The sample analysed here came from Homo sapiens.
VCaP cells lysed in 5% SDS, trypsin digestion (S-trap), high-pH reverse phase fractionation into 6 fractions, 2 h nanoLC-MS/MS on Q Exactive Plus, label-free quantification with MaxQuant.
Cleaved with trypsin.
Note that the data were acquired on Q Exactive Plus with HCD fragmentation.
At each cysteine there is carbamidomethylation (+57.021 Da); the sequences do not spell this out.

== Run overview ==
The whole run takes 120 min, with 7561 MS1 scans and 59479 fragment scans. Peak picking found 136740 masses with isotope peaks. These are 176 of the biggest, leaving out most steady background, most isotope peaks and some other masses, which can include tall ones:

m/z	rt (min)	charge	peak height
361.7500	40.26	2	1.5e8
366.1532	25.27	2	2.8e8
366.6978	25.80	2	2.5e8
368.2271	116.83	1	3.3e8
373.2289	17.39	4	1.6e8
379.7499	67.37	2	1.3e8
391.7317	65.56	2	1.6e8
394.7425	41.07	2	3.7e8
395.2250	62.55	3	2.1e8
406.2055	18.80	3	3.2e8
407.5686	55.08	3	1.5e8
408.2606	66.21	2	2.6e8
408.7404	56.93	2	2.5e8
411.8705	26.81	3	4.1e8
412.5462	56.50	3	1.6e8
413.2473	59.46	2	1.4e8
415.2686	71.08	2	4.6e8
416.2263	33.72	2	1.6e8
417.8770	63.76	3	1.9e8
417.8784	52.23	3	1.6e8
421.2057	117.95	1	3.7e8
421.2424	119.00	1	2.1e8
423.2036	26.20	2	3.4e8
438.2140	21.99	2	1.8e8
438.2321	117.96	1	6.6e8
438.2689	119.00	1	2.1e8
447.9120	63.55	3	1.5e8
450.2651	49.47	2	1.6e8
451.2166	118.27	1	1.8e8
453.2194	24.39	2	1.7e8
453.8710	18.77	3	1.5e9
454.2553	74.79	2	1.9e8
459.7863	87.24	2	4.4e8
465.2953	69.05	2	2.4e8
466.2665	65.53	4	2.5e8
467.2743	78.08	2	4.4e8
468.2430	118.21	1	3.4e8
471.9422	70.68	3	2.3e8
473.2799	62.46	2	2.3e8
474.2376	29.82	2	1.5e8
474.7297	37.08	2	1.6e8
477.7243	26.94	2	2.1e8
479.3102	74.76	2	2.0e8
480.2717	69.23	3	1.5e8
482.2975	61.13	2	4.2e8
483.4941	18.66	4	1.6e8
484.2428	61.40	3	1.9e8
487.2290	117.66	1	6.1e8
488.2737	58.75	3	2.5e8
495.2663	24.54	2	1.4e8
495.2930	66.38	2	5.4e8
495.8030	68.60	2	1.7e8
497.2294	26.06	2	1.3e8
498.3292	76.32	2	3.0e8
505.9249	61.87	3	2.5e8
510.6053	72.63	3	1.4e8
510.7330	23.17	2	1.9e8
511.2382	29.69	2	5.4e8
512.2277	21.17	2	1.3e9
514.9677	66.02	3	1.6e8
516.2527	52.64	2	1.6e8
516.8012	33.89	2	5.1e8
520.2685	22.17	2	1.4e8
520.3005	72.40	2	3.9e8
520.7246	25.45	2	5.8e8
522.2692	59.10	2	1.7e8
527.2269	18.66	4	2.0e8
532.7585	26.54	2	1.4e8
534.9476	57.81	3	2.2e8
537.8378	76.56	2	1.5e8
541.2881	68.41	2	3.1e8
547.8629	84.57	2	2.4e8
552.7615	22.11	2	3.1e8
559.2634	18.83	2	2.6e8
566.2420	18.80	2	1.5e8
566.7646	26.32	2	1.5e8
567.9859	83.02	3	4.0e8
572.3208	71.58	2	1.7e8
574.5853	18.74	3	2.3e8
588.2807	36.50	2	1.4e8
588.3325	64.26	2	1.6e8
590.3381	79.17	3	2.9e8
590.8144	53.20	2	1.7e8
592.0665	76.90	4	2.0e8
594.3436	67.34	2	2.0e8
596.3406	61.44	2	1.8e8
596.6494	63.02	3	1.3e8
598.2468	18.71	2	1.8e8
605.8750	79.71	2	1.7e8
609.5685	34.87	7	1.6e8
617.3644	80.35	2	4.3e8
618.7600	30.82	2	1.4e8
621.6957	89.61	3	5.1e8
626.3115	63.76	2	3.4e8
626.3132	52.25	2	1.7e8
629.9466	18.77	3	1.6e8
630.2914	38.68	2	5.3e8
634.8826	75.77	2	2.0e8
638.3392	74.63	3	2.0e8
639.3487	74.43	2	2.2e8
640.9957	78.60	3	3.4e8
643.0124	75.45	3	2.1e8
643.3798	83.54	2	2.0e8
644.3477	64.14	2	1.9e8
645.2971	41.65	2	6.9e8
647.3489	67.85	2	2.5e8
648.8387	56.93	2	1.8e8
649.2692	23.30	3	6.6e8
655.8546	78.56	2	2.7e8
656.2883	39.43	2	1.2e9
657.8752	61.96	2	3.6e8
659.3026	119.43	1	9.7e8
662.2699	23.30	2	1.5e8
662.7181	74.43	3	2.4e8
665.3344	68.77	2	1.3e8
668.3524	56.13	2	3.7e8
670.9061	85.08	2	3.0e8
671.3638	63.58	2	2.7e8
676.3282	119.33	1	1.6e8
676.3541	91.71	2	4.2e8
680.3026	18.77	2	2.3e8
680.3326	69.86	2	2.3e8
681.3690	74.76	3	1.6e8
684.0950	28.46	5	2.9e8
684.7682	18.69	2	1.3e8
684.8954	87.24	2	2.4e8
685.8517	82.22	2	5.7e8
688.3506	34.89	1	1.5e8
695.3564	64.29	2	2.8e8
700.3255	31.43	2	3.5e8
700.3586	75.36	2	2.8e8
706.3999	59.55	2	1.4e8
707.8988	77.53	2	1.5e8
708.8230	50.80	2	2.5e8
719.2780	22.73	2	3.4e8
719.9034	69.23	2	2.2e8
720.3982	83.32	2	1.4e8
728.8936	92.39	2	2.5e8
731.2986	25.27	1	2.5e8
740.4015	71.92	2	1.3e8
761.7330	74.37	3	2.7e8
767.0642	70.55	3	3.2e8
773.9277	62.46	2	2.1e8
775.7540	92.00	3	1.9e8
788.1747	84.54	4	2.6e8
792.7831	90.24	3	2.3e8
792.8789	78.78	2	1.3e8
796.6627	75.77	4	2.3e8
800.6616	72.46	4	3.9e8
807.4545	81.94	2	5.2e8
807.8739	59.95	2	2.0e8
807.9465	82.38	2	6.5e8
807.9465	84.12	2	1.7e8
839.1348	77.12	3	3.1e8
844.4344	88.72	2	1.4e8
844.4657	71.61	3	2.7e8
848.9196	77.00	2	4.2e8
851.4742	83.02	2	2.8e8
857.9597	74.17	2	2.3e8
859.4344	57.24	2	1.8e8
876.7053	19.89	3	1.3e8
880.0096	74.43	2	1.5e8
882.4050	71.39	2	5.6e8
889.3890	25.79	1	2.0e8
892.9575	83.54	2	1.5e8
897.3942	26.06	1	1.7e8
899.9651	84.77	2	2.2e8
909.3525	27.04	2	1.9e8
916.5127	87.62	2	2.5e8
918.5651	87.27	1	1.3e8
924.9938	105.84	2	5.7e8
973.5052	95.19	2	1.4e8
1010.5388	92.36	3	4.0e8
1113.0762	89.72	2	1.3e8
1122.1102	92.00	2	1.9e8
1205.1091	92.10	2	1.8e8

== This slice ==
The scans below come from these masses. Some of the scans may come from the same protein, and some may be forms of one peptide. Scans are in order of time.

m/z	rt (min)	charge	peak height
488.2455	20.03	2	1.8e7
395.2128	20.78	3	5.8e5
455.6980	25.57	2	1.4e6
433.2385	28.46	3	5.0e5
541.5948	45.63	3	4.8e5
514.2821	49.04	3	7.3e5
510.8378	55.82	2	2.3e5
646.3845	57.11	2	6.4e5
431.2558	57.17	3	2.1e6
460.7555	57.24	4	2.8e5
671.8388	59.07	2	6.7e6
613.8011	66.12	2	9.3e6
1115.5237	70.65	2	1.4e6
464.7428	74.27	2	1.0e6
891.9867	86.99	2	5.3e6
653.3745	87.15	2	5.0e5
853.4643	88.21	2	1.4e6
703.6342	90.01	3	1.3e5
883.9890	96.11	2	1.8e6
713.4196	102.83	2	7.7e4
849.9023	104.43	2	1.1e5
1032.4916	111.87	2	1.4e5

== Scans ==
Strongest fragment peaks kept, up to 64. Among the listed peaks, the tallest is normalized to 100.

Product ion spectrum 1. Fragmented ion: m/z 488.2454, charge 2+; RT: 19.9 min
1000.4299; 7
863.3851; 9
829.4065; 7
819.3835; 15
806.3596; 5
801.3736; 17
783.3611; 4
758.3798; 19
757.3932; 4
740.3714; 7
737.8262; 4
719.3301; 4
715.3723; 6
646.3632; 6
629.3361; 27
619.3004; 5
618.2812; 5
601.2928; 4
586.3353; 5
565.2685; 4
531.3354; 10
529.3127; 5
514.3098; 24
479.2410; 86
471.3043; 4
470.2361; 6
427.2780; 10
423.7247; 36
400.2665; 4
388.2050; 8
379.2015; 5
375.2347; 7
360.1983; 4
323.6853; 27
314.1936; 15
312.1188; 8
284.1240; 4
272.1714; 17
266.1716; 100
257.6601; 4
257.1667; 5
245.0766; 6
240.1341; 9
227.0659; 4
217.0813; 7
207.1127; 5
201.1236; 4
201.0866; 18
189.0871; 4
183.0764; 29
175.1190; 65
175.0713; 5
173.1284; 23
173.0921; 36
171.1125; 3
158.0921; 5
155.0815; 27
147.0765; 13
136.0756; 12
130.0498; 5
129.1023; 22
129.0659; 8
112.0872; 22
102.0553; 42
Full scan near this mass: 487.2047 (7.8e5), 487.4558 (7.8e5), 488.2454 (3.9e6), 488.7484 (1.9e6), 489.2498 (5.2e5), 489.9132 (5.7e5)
Annotation: 175.1190: y1, 531.3354: y4, 266.1716: y4++, 646.3632: y5, 323.6853: y5++, 388.2050: y6++, 423.7247: y7++, 201.0866: b2, 801.3736: b7, 158.0921: y1-NH3, 314.1936: y2-NH3, 427.2780: y3-NH3, 514.3098: y4-NH3, 257.1667: y4-H2O++, 257.6601: y4-NH3++, 629.3361: y5-NH3, 757.3932: y6-H2O, 758.3798: y6-NH3, 379.2015: y6-H2O++, 183.0764: b2-H2O, 312.1188: b3-H2O, 783.3611: b7-H2O, 102.0553: a1, 173.0921: a2, 479.2410: precursor-H2O++, 173.1284: internal SL-CO, 201.1236: internal SL, 217.0813: internal ED-CO, 227.0659: internal ED-H2O, 245.0766: internal ED, 112.0872: Imm-R-NH3
Call: EAEDSLRR
Est. probability: 0.99

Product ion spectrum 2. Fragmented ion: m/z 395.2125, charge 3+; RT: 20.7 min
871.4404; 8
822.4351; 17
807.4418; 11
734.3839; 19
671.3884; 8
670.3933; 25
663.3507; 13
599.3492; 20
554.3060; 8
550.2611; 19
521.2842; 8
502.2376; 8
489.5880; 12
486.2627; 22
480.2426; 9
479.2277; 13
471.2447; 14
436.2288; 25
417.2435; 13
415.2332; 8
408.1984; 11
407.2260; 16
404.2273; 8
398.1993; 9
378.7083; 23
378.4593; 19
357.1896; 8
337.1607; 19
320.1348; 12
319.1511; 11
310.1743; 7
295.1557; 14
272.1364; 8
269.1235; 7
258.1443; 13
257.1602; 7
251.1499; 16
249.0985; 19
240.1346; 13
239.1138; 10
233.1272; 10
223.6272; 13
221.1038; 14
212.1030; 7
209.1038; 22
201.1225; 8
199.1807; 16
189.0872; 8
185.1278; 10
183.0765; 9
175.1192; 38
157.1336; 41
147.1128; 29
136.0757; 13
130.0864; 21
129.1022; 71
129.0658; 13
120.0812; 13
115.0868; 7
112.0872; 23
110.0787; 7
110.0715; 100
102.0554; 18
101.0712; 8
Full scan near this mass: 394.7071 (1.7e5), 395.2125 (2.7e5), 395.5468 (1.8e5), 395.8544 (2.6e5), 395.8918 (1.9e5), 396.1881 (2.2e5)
Annotation: 147.1128: y1, 479.2277: y4, 550.2611: y5, 663.3507: y6, 734.3839: y7, 871.4404: y8, 436.2288: y8++, 185.1278: b2, 521.2842: b5, 129.1022: y1-H2O, 130.0864: y1-NH3, 257.1602: y2-H2O, 258.1443: y2-NH3, 486.2627: y5-CH4SO, 599.3492: y6-CH4SO, 807.4418: y8-CH4SO, 404.2273: y8-CH4SO++, 157.1336: a2, 337.1607: internal AQH, 408.1984: internal AQHA, 101.0712: Imm-Q, 110.0715: Imm-H
Call: LAQHALAGM(ox)QK
Est. probability: 0.99

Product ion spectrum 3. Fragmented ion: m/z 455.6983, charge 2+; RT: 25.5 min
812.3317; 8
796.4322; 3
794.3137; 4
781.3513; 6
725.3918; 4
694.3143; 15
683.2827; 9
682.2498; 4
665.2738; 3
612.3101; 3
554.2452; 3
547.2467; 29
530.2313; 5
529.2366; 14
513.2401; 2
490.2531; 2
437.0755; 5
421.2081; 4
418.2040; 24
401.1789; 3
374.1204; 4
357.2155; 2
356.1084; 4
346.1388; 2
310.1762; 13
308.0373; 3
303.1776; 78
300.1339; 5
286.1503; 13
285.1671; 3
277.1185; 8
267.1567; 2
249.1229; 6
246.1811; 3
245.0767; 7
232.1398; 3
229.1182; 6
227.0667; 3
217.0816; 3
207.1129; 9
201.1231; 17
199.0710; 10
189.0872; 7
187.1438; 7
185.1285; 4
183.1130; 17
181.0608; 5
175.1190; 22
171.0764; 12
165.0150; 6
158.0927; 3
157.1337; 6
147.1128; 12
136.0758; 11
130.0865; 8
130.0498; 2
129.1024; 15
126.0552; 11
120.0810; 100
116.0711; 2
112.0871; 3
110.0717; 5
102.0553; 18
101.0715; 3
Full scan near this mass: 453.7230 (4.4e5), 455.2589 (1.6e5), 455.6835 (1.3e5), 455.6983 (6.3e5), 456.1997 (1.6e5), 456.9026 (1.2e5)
Annotation: 175.1190: y1, 303.1776: y2, 418.2040: y3, 547.2467: y4, 694.3143: y5, 781.3513: y6, 217.0816: b2, 158.0927: y1-NH3, 285.1671: y2-H2O, 286.1503: y2-NH3, 401.1789: y3-NH3, 529.2366: y4-H2O, 199.0710: b2-H2O, 346.1388: b3-H2O, 102.0553: a1, 189.0872: a2, 227.0667: internal ED-H2O, 245.0767: internal ED, 249.1229: internal FE-CO, 277.1185: internal FE, 101.0715: Imm-Q, 112.0871: Imm-R-NH3, 120.0810: Imm-F
Call: ESFEDQR
Est. probability: 0.99

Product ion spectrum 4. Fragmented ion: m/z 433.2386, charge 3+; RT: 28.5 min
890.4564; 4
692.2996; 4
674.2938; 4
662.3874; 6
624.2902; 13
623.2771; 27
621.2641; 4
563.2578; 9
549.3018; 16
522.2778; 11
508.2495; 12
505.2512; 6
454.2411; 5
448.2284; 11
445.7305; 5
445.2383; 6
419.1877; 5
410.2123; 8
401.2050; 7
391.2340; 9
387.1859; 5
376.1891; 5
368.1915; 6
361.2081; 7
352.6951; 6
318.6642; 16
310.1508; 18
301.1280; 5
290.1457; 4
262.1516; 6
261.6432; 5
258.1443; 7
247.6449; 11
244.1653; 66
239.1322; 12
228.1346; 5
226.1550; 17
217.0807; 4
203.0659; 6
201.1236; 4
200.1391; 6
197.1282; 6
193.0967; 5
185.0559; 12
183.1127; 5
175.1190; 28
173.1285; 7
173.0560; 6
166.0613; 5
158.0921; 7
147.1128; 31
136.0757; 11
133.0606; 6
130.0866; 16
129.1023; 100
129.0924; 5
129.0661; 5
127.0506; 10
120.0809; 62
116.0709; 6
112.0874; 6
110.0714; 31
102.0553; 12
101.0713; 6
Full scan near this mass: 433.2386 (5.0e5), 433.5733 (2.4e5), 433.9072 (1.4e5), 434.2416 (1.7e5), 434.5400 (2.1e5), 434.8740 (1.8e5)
Annotation: 147.1128: y1, 244.1653: y2, 391.2340: y3, 549.3018: y5, 662.3874: y6, 522.2778: b4, 261.6432: b4++, 318.6642: b5++, 454.2411: b8++, 129.1023: y1-H2O, 130.0866: y1-NH3, 226.1550: y2-H2O, 120.0809: b2-H2O++, 368.1915: b3-NH3, 505.2512: b4-NH3, 310.1508: b5-NH3++, 410.2123: b7-NH3++, 890.4564: b8-NH3, 445.7305: b8-NH3++, 173.1285: internal LS-CO, 183.1127: internal LS-H2O, 200.1391: internal NL-CO, 201.1236: internal LS, 228.1346: internal NL, 101.0713: Imm-Q, 110.0714: Imm-H
Call: KQQHNLSAFPK
Est. probability: 0.99

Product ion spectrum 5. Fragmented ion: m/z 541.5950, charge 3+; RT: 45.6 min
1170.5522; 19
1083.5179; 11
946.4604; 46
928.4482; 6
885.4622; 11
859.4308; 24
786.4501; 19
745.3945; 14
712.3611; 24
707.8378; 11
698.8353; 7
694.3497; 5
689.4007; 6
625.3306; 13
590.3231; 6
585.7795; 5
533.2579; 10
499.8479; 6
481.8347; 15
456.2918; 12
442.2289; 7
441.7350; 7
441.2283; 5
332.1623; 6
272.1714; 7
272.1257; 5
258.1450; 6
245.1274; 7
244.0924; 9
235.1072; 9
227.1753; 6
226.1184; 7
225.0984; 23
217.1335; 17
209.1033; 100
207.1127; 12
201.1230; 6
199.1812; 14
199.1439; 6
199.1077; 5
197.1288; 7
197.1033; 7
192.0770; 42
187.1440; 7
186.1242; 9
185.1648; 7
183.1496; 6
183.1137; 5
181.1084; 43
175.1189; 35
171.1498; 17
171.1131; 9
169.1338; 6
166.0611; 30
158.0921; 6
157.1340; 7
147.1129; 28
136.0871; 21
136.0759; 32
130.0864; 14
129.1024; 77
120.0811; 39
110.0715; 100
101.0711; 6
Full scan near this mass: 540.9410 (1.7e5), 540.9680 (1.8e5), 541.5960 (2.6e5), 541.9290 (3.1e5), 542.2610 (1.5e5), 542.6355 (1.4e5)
Annotation: 175.1189: y1, 625.3306: y5, 712.3611: y6, 859.4308: y7, 946.4604: y8, 1083.5179: y9, 1170.5522: y10, 585.7795: y10++, 707.8378: y12++, 209.1033: b2, 158.0921: y1-NH3, 694.3497: y6-H2O, 928.4482: y8-H2O, 533.2579: y9-H2O++, 698.8353: y12-H2O++, 181.1084: a2, 183.1137: internal SI-H2O, 197.1033: internal SH-CO, 201.1230: internal SI, 207.1127: internal FS-CO, 217.1335: internal PF-CO, 225.0984: internal SH, 235.1072: internal FS, 245.1274: internal PF, 332.1623: internal PFS, 110.0715: Imm-H, 120.0811: Imm-F, 136.0759: Imm-Y
Call: AHPFSHSFSSYSIR
Est. probability: 0.99

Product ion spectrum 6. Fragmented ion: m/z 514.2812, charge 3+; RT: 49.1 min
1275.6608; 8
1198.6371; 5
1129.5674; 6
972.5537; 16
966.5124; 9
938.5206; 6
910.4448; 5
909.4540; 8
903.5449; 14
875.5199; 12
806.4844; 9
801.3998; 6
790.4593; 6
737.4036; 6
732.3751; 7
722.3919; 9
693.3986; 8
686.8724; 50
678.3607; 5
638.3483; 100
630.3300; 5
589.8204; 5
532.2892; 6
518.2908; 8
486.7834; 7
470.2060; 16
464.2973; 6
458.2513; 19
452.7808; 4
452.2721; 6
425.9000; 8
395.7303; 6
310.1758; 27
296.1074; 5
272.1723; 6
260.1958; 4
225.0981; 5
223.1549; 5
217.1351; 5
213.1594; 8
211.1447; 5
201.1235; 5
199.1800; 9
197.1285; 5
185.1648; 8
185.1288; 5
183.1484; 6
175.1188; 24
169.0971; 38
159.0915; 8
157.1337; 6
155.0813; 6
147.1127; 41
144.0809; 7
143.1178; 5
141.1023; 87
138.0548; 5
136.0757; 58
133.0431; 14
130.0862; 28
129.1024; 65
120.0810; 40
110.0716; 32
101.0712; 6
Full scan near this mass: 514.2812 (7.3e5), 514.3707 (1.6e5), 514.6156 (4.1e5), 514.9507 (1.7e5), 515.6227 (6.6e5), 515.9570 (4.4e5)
Annotation: 147.1127: y1, 310.1758: y2, 470.2060: y3, 909.4540: y8, 589.8204: y10++, 638.3483: y11++, 425.9000: y11+++, 686.8724: y12++, 458.2513: y12+++, 722.3919: y13++, 169.0971: b2, 129.1024: y1-H2O, 130.0862: y1-NH3, 678.3607: y12-NH3++, 141.1023: a2, 157.1337: internal AL-CO, 183.1484: internal PL-CO, 185.1288: internal AL, 211.1447: internal PL, 464.2973: internal PPLR, 133.0431: Imm-C(cam), 136.0757: Imm-Y
Call: PAPPLRPSAALCYK
Est. probability: 0.99

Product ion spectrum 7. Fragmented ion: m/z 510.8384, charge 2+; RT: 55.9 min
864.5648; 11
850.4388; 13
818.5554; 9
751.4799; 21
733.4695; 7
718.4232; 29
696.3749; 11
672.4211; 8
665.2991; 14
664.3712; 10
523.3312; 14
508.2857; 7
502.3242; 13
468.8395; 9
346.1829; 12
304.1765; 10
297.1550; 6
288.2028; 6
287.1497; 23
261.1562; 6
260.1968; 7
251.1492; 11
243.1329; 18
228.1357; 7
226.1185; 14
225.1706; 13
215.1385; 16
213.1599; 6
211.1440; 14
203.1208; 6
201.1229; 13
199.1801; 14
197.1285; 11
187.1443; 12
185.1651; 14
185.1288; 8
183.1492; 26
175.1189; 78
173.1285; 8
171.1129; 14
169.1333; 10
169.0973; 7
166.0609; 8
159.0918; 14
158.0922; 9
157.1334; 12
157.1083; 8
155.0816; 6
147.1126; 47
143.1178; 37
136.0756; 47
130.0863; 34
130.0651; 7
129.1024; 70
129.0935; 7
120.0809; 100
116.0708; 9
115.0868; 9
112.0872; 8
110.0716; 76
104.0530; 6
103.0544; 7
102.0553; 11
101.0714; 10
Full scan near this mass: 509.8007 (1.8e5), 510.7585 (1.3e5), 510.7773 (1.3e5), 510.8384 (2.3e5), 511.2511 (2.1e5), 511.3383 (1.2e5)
Annotation: 175.1189: y1, 288.2028: y2, 751.4799: y7, 864.5648: y8, 523.3312: b5, 733.4695: b7, 157.1083: y1-H2O, 158.0922: y1-NH3, 502.3242: precursor-NH3++, 112.0872: Imm-R-NH3
Call: RLPVGPLLR
Est. probability: 0.85

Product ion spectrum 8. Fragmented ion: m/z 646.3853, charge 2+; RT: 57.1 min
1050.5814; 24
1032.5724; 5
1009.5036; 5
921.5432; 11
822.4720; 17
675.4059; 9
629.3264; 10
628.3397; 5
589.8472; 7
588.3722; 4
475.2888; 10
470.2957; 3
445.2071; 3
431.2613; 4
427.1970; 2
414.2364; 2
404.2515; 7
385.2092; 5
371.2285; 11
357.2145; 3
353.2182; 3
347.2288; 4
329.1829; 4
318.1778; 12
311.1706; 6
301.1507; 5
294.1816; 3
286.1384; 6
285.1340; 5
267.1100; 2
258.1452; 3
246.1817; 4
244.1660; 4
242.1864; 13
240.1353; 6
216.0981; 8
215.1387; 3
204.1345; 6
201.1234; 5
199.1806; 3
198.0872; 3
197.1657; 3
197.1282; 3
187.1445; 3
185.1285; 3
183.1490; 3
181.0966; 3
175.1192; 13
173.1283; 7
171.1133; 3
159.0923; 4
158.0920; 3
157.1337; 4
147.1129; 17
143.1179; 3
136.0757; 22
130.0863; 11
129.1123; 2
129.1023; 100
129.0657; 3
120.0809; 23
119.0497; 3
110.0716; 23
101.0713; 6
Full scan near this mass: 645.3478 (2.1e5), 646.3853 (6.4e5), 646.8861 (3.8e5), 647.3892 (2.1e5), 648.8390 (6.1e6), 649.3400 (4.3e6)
Annotation: 147.1129: y1, 246.1817: y2, 347.2288: y3, 404.2515: y4, 475.2888: y5, 588.3722: y6, 675.4059: y7, 822.4720: y8, 921.5432: y9, 1050.5814: y10, 589.8472: y11++, 242.1864: b2, 371.2285: b3, 470.2957: b4, 129.1023: y1-H2O, 130.0863: y1-NH3, 1032.5724: y10-H2O, 353.2182: b3-H2O, 240.1353: internal GTV-H2O, 258.1452: internal GTV, 329.1829: internal SIAG, 357.2145: internal KEV, 120.0809: Imm-F
Call: LKEVFSIAGTVK
Est. probability: 0.99

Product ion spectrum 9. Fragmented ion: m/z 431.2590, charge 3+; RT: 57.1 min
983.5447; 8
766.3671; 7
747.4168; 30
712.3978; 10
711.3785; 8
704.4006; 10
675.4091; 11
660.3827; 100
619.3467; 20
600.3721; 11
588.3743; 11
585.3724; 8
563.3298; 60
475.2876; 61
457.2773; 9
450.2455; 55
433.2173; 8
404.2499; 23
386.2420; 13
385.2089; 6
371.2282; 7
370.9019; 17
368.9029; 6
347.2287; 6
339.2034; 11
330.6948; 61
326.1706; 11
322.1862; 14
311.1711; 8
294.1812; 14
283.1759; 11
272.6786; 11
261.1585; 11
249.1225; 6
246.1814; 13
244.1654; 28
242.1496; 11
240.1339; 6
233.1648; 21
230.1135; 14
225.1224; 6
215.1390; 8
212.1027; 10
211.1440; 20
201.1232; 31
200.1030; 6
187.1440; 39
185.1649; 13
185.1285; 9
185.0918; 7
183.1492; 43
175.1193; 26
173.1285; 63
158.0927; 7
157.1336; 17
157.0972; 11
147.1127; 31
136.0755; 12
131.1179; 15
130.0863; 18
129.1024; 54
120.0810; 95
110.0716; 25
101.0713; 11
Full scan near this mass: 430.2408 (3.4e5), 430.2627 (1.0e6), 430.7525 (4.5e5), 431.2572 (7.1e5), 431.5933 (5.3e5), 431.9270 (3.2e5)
Same neutral mass as scan 8, in a different charge state and at about the same time. Recurring here: that scan's b3, y1, y2, y3, y4, y5, y6 and y7.
Annotation: 147.1127: y1, 246.1814: y2, 347.2287: y3, 404.2499: y4, 475.2876: y5, 588.3743: y6, 675.4091: y7, 371.2282: b3, 704.4006: b6, 129.1024: y1-H2O, 130.0863: y1-NH3, 386.2420: y4-H2O, 457.2773: y5-H2O, 212.1027: internal AGT-H2O, 230.1135: internal AGT, 242.1496: internal IAG, 120.0810: Imm-F
Call: LKEVFSIAGTVK
Est. probability: 0.99
Apparently also in the isolation window: ISPLQFR (2+, m/z 430.75): 175.1193: y1, 201.1232: b2, 322.1862: y2, 450.2455: y3, 563.3298: y4, 660.3827: y5, 747.4168: y6

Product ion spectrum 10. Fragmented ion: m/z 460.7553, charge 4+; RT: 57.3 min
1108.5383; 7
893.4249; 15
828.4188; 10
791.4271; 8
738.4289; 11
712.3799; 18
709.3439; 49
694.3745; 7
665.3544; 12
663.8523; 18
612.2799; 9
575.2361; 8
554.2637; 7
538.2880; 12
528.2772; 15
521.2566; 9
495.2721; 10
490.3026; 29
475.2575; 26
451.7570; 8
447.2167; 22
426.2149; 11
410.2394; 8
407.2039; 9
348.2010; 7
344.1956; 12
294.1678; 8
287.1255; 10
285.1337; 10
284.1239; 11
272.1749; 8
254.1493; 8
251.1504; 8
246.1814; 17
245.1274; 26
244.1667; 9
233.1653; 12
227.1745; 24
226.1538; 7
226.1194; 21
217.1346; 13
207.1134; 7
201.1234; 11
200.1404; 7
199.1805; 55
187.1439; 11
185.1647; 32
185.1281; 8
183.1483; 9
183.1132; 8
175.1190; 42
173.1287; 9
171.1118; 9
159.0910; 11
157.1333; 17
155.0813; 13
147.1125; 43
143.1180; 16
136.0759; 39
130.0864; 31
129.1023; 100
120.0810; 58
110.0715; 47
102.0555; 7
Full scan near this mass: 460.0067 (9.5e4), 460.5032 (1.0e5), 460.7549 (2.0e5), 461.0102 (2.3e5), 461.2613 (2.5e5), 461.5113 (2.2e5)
Annotation: nothing assigned
Call: unidentified

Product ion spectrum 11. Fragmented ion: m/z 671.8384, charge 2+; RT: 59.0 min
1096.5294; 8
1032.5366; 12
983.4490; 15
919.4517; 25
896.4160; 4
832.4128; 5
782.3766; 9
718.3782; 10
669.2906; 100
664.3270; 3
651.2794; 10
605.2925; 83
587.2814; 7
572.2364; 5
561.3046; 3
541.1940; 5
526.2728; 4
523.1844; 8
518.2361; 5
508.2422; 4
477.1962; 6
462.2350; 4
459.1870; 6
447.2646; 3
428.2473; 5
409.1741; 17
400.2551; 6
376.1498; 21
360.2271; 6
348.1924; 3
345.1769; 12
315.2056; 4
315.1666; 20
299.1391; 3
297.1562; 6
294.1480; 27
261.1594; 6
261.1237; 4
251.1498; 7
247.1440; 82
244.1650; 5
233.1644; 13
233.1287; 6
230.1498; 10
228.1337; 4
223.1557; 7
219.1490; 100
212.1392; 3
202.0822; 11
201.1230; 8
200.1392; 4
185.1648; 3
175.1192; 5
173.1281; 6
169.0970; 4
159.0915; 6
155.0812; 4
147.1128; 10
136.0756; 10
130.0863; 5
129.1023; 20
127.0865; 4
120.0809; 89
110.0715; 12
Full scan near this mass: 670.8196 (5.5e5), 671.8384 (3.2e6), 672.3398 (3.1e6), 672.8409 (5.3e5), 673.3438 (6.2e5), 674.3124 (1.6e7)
Annotation: 147.1128: y1, 294.1480: y2, 409.1741: y3, 572.2364: y4, 669.2906: y5, 782.3766: y6, 896.4160: y7, 983.4490: y8, 1096.5294: y9, 247.1440: b2, 360.2271: b3, 447.2646: b4, 561.3046: b5, 129.1023: y1-H2O, 130.0863: y1-NH3, 230.1498: y2-CH4SO, 345.1769: y3-CH4SO, 508.2422: y4-CH4SO, 605.2925: y5-CH4SO, 651.2794: y5-H2O, 718.3782: y6-CH4SO, 919.4517: y8-CH4SO, 1032.5366: y9-CH4SO, 219.1490: a2, 173.1281: internal IS-CO, 200.1392: internal NI-CO, 201.1230: internal IS, 202.0822: internal SN, 228.1337: internal NI, 233.1287: internal PY-CO, 233.1644: internal FI-CO, 261.1237: internal PY, 261.1594: internal FI, 297.1562: internal ISN-H2O, 315.1666: internal ISN, 348.1924: internal FIS, 376.1498: internal PYD, 428.2473: internal ISNI, 462.2350: internal FISN, 523.1844: internal PYDM(ox), 120.0809: Imm-F, 136.0756: Imm-Y
Call: VFISNIPYDM(ox)K
Est. probability: 0.99

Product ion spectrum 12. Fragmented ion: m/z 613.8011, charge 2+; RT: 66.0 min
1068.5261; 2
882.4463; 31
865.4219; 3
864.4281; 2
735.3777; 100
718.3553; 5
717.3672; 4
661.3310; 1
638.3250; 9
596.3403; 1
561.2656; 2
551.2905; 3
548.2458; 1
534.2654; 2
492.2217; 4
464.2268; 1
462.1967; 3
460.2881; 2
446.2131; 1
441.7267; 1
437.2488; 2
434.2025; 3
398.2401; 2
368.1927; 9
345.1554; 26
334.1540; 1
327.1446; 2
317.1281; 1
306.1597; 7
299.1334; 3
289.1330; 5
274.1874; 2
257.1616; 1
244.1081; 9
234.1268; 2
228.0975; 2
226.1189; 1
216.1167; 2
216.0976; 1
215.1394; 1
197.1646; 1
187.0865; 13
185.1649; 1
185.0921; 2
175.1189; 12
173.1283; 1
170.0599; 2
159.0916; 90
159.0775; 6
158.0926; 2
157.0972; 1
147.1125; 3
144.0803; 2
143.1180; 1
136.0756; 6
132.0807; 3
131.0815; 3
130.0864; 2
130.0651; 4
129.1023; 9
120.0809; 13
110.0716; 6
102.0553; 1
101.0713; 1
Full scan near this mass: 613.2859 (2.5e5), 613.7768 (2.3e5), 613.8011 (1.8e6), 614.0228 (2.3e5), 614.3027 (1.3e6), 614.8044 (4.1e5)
Annotation: 175.1189: y1, 274.1874: y2, 437.2488: y3, 551.2905: y4, 638.3250: y5, 735.3777: y6, 368.1927: y6++, 882.4463: y7, 441.7267: y7++, 1068.5261: y8, 159.0775: b2, 345.1554: b3, 492.2217: b4, 158.0926: y1-NH3, 257.1616: y2-NH3, 534.2654: y4-NH3, 717.3672: y6-H2O, 718.3553: y6-NH3, 864.4281: y7-H2O, 865.4219: y7-NH3, 327.1446: b3-H2O, 131.0815: a2, 464.2268: a4, 157.0972: internal PS-CO, 185.0921: internal PS, 244.1081: internal GW, 299.1334: internal PSN, 306.1597: internal WF-CO, 334.1540: internal WF, 462.1967: internal PSNY, 561.2656: internal PSNYV, 120.0809: Imm-F, 136.0756: Imm-Y, 159.0916: Imm-W
Call: TGWFPSNYVR
Est. probability: 0.99

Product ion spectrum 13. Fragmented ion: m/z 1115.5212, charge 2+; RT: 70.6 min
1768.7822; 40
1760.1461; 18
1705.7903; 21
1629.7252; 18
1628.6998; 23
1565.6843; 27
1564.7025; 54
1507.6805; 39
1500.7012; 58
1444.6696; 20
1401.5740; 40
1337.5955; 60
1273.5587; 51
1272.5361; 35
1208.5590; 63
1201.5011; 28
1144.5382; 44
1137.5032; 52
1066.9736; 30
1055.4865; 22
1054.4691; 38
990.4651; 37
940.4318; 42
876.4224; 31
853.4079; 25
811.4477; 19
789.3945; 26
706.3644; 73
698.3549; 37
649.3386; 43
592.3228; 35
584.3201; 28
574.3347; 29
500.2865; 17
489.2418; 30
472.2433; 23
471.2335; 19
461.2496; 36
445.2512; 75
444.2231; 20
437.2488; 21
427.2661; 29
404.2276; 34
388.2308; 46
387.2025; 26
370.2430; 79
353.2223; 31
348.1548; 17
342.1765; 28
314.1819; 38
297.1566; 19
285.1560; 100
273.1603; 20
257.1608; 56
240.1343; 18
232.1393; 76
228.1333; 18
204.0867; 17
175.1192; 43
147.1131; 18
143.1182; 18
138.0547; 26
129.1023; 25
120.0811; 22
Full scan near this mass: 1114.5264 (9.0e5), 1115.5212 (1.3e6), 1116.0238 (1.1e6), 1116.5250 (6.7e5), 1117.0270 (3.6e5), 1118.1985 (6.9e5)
Annotation: 175.1192: y1, 232.1393: y2, 388.2308: y4, 445.2512: y5, 592.3228: y6, 649.3386: y7, 706.3644: y8, 853.4079: y9, 940.4318: y10, 1054.4691: y11, 1201.5011: y12, 1272.5361: y13, 1401.5740: y14, 1628.6998: y17, 228.1333: b3, 285.1560: b4, 314.1819: y3-NH3, 789.3945: y9-CH4SO, 1137.5032: y12-CH4SO, 1337.5955: y14-CH4SO, 437.2488: b6-H2O, 584.3201: b7-H2O, 698.3549: b9-H2O, 811.4477: b10-H2O, 1507.6805: b16-NH3, 1564.7025: b17-NH3, 1768.7822: b19-NH3, 143.1182: a2, 257.1608: a4, 120.0811: Imm-F
Call: IGGGIGFGGLEAM(ox)NSM(ox)GGFGGVGR
Est. probability: 0.99

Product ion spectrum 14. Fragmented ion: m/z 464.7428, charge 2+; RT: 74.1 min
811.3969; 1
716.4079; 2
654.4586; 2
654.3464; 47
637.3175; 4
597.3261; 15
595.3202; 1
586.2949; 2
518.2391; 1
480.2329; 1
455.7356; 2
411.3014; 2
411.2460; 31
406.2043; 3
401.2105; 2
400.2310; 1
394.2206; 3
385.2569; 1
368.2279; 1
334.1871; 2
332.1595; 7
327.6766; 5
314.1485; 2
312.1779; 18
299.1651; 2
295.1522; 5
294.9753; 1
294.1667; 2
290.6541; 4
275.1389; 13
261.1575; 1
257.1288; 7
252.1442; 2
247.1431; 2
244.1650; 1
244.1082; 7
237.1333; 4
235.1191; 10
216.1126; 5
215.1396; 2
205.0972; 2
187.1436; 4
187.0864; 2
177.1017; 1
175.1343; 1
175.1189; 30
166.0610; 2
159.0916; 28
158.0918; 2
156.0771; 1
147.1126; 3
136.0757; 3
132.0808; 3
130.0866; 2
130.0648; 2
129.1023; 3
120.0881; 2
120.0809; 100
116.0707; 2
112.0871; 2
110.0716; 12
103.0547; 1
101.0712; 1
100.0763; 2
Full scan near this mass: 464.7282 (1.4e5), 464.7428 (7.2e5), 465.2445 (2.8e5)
Annotation: 175.1189: y1, 312.1779: y2, 411.2460: y3, 597.3261: y4, 299.1651: y4++, 654.3464: y5, 327.6766: y5++, 401.2105: y6++, 275.1389: b2, 332.1595: b3, 518.2391: b4, 158.0918: y1-NH3, 294.1667: y2-H2O, 295.1522: y2-NH3, 394.2206: y3-NH3, 290.6541: y4-NH3++, 637.3175: y5-NH3, 257.1288: b2-H2O, 314.1485: b3-H2O, 100.0763: a1, 247.1431: a2, 455.7356: precursor-H2O++, 177.1017: internal FG-CO, 205.0972: internal FG, 216.1126: internal GW-CO, 237.1333: internal VH, 244.1082: internal GW, 480.2329: internal GWVH, 110.0716: Imm-H, 112.0871: Imm-R-NH3, 120.0809: Imm-F, 159.0916: Imm-W
Call: (fo)-VFGWVHR
Est. probability: 0.85

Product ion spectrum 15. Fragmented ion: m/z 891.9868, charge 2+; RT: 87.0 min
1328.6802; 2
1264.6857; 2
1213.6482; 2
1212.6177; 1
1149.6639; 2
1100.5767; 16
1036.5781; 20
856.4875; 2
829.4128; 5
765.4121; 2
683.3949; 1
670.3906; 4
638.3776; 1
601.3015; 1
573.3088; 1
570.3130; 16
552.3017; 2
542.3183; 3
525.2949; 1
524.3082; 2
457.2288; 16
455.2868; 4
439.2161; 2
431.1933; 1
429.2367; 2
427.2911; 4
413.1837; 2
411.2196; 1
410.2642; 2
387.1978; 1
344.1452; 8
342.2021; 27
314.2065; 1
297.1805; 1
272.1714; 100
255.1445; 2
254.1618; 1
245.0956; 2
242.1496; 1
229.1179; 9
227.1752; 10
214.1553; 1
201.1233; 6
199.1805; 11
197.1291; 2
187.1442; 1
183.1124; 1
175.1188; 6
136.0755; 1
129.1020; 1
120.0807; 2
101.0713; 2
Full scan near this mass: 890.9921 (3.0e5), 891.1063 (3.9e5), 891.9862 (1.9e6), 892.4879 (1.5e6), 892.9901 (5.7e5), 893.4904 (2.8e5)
Annotation: 175.1188: y1, 272.1714: y2, 387.1978: y3, 670.3906: y6, 856.4875: y8, 1100.5767: y10, 1328.6802: y12, 227.1752: b2, 342.2021: b3, 455.2868: b4, 570.3130: b5, 683.3949: b6, 254.1618: y2-H2O, 255.1445: y2-NH3, 1036.5781: y10-CH4SO, 1149.6639: y11-CH4SO, 1264.6857: y12-CH4SO, 552.3017: b5-H2O, 199.1805: a2, 314.2065: a3, 427.2911: a4, 542.3183: a5, 201.1233: internal LD-CO, 229.1179: internal LD, 245.0956: internal PM(ox), 344.1452: internal DID, 431.1933: internal PM(ox)SV, 457.2288: internal LDID, 601.3015: internal PM(ox)SVGI
Call: ILDIDIPM(ox)SVGIIDPR
Est. probability: 0.99

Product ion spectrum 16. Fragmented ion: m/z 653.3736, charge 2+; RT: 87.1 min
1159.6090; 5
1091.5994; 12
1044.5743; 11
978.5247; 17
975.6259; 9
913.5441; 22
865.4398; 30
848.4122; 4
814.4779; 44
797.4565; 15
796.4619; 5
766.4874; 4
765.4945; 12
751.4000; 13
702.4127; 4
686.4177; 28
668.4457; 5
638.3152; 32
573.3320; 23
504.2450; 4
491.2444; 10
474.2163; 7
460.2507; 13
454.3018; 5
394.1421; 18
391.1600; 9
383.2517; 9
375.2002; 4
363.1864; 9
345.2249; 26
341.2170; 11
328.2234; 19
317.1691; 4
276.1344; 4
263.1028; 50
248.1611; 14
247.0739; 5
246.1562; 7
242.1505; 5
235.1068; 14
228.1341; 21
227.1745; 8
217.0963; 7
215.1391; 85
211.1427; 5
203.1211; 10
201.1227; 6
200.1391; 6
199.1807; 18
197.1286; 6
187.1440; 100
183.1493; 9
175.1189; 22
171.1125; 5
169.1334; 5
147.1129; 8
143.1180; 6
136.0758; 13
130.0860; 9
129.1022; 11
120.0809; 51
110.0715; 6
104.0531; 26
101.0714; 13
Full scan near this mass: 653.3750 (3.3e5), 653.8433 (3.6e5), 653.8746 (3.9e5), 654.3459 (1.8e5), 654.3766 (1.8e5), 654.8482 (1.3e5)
Annotation: 147.1129: y1, 248.1611: y2, 363.1864: y3, 491.2444: y4, 638.3152: y5, 751.4000: y6, 865.4398: y7, 978.5247: y8, 1091.5994: y9, 215.1391: b2, 328.2234: b3, 129.1022: y1-H2O, 130.0860: y1-NH3, 474.2163: y4-NH3, 848.4122: y7-NH3, 197.1286: b2-H2O, 187.1440: a2, 199.1807: internal LL-CO, 200.1391: internal LN-CO, 227.1745: internal LL, 228.1341: internal LN, 276.1344: internal FQ, 341.2170: internal LLN, 375.2002: internal NIF, 391.1600: internal FQD, 454.3018: internal LLLN, 504.2450: internal IFQD, 101.0714: Imm-Q, 120.0809: Imm-F
Call: TLLLNIFQDTK
Est. probability: 0.99

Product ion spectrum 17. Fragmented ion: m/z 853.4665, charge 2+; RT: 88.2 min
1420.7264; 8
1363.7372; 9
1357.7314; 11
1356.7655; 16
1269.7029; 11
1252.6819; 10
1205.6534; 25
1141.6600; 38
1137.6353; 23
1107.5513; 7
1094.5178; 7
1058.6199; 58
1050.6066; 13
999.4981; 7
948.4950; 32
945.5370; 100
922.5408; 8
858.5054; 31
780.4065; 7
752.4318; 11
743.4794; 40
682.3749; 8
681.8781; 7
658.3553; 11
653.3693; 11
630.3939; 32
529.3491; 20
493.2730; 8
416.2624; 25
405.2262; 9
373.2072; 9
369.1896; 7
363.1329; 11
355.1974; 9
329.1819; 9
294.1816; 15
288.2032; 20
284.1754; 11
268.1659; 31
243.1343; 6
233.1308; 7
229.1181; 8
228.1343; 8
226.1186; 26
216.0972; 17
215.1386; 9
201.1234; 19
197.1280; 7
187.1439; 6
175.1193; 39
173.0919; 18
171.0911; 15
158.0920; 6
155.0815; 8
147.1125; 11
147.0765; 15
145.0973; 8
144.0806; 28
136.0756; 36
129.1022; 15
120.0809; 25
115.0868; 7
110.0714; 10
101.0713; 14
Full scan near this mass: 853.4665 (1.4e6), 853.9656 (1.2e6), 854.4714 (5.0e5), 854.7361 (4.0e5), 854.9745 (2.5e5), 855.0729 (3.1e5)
Annotation: 175.1193: y1, 288.2032: y2, 416.2624: y3, 529.3491: y4, 630.3939: y5, 743.4794: y6, 858.5054: y7, 945.5370: y8, 1058.6199: y9, 1205.6534: y10, 173.0919: b2, 373.2072: b4, 158.0920: y1-NH3, 1141.6600: y10-CH4SO, 658.3553: y11-H2O++, 155.0815: b2-H2O, 268.1659: b3-H2O, 355.1974: b4-H2O, 145.0973: a2, 187.1439: internal TL-CO, 197.1280: internal TL-H2O, 201.1234: internal LS, 215.1386: internal TL, 216.0972: internal SQ, 229.1181: internal DL, 329.1819: internal LSQ, 363.1329: internal SQM(ox), 101.0713: Imm-Q
Call: ATLSQM(ox)LSDLTLQLR
Est. probability: 0.90

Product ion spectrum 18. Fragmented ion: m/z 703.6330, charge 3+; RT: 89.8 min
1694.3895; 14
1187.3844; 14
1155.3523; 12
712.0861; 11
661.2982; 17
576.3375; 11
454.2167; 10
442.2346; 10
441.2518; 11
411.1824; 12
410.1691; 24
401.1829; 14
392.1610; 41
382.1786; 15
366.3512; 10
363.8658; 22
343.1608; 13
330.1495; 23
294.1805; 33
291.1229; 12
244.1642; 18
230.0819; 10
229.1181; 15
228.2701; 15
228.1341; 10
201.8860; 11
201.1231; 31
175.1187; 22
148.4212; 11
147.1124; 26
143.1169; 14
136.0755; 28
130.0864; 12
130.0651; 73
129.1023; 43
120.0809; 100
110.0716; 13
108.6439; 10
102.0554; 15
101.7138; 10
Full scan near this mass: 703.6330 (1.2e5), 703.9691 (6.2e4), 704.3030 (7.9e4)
Annotation: nothing assigned
Call: no reliable match

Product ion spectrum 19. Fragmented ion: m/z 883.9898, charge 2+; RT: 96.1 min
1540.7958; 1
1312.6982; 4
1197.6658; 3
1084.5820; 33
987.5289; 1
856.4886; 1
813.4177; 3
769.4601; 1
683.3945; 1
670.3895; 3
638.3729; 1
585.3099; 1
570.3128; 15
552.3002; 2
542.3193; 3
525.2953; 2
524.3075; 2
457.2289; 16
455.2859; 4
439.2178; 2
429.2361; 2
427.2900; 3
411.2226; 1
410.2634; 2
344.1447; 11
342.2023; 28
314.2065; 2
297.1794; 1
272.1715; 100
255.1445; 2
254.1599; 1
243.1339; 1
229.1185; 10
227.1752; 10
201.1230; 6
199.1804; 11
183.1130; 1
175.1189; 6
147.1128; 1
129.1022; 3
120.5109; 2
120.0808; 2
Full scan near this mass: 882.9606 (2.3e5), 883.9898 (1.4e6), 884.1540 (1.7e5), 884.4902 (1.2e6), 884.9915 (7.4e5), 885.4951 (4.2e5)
Against scan 15, this peptide measures about 15.99 Da lighter. The peaks in common include that scan's b3, b4, b5, b6, y1, y2, y6 and y8. Moved by the same mass: that scan's y10 to 1084.5820, y12 to 1312.6982.
Annotation: 175.1189: y1, 272.1715: y2, 670.3895: y6, 769.4601: y7, 856.4886: y8, 987.5289: y9, 1084.5820: y10, 1197.6658: y11, 1312.6982: y12, 1540.7958: y14, 227.1752: b2, 342.2023: b3, 455.2859: b4, 570.3128: b5, 683.3945: b6, 254.1599: y2-H2O, 255.1445: y2-NH3, 552.3002: b5-H2O, 199.1804: a2, 314.2065: a3, 427.2900: a4, 542.3193: a5, 201.1230: internal LD-CO, 229.1185: internal LD, 344.1447: internal DID, 457.2289: internal LDID, 585.3099: internal PMSVGI
Call: ILDIDIPMSVGIIDPR
Est. probability: 0.99

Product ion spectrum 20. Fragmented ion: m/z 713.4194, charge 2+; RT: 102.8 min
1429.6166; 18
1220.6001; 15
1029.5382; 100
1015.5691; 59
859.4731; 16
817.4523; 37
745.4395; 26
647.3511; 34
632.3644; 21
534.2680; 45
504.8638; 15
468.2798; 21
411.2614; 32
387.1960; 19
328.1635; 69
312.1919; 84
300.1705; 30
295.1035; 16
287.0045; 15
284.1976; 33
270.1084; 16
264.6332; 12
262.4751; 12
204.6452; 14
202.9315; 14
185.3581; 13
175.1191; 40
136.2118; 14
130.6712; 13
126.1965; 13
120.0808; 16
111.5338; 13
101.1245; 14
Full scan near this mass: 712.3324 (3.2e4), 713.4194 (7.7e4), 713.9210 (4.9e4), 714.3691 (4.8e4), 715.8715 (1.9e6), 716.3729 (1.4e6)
Annotation: 632.3644: y6, 745.4395: y7, 859.4731: y8, 1015.5691: y10, 312.1919: b3, 411.2614: b4, 468.2798: b5, 284.1976: a3
Call: (fo)-LGLVGVNLTLDGVK
Est. probability: 0.40

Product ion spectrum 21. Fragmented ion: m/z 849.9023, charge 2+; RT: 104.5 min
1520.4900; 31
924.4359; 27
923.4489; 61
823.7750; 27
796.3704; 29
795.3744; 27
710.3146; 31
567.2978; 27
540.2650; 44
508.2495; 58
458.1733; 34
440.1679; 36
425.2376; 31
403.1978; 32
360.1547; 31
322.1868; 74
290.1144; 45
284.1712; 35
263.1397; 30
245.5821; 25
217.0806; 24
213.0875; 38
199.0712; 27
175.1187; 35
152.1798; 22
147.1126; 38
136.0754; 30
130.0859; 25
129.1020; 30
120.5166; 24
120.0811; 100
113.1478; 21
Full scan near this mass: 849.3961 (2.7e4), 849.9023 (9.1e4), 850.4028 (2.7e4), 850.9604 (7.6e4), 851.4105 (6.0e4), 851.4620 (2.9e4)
Annotation: nothing assigned
Call: no confident match

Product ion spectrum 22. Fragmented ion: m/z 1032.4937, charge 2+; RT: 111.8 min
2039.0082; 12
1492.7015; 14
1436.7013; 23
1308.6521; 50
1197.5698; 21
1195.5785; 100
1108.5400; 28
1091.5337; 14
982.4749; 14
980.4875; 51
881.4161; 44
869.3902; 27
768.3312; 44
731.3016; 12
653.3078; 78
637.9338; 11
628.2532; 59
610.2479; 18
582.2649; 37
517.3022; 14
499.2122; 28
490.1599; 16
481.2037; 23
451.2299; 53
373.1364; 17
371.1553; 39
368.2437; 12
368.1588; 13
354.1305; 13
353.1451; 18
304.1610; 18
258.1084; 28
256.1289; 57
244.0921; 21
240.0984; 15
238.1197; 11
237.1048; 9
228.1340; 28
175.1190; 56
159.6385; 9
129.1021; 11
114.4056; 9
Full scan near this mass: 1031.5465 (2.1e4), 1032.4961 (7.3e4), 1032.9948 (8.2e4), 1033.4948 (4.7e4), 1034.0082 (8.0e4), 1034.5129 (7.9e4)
Annotation: 175.1190: y1, 304.1610: y2, 451.2299: y3, 582.2649: y4, 653.3078: y5, 768.3312: y6, 881.4161: y7, 980.4875: y8, 1108.5400: y9, 1195.5785: y10, 1308.6521: y11, 1436.7013: y12, 256.1289: b2, 371.1553: b3, 499.2122: b4, 628.2532: b5, 869.3902: b7, 1091.5337: y9-NH3, 238.1197: b2-H2O, 353.1451: b3-H2O, 354.1305: b3-NH3, 481.2037: b4-H2O, 610.2479: b5-H2O, 228.1340: a2, 240.0984: internal QE-H2O, 244.0921: internal DQ, 258.1084: internal QE, 373.1364: internal DQE
Call: (fo)-NLDQEQLSQVLDAMFER
Est. probability: 0.65

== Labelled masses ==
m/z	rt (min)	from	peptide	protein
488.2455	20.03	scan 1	EAEDSLRR	NARS1
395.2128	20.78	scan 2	LAQHALAGM(ox)QK	ARFGEF3
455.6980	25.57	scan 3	ESFEDQR	CWF19L2
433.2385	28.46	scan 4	KQQHNLSAFPK	ARFGEF3
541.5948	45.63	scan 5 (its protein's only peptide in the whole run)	AHPFSHSFSSYSIR	TPD52L2 (rests on one peptide)
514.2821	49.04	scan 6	PAPPLRPSAALCYK	ARHGEF7
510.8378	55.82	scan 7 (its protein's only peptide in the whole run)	RLPVGPLLR	ATP13A2 (rests on one peptide)
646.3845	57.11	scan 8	LKEVFSIAGTVK	MYEF2
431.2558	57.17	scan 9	LKEVFSIAGTVK	MYEF2
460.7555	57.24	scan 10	unknown	-
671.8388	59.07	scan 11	VFISNIPYDM(ox)K	MYEF2
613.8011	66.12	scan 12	TGWFPSNYVR	ARHGEF7 (or a close relative)
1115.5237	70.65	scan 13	IGGGIGFGGLEAM(ox)NSM(ox)GGFGGVGR	MYEF2
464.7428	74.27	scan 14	(fo)-VFGWVHR	NARS1
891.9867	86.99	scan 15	ILDIDIPM(ox)SVGIIDPR	TFCP2
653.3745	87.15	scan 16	TLLLNIFQDTK	ERO1B
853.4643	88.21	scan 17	ATLSQM(ox)LSDLTLQLR	ARFGEF3
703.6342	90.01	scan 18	unknown	-
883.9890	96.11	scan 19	ILDIDIPMSVGIIDPR	TFCP2
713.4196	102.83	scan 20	(fo)-LGLVGVNLTLDGVK (only a guess)	ACLY, if the peptide is right
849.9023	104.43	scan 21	unknown	-
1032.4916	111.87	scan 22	(fo)-NLDQEQLSQVLDAMFER (uncertain)	PRKAR2A, if the peptide is right

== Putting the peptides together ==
- Scans 1 and 14: 2 peptides of Asparagine--tRNA ligase, cytoplasmic (NARS1, O43776). These scans cover residues 84-91 and 130-136 of its 548 residues.
- Scans 2, 4 and 17: 3 peptides of Brefeldin A-inhibited guanine nucleotide-exchange protein 3 (ARFGEF3, Q5TH69). These scans cover residues 64-74, 161-175 and 2033-2043 of its 2177 residues.
- Scans 6 and 12: 2 peptides of Rho guanine nucleotide exchange factor 7 (ARHGEF7, Q14155). These scans cover residues 230-239 and 657-670 of its 803 residues. 1 of the peptides could also come from a close relative.
- Scans 8, 9, 11 and 13: 3 peptides of Myelin expression factor 2 (MYEF2, Q9P2K5). These scans cover residues 102-112, 249-260 and 377-400 of its 600 residues.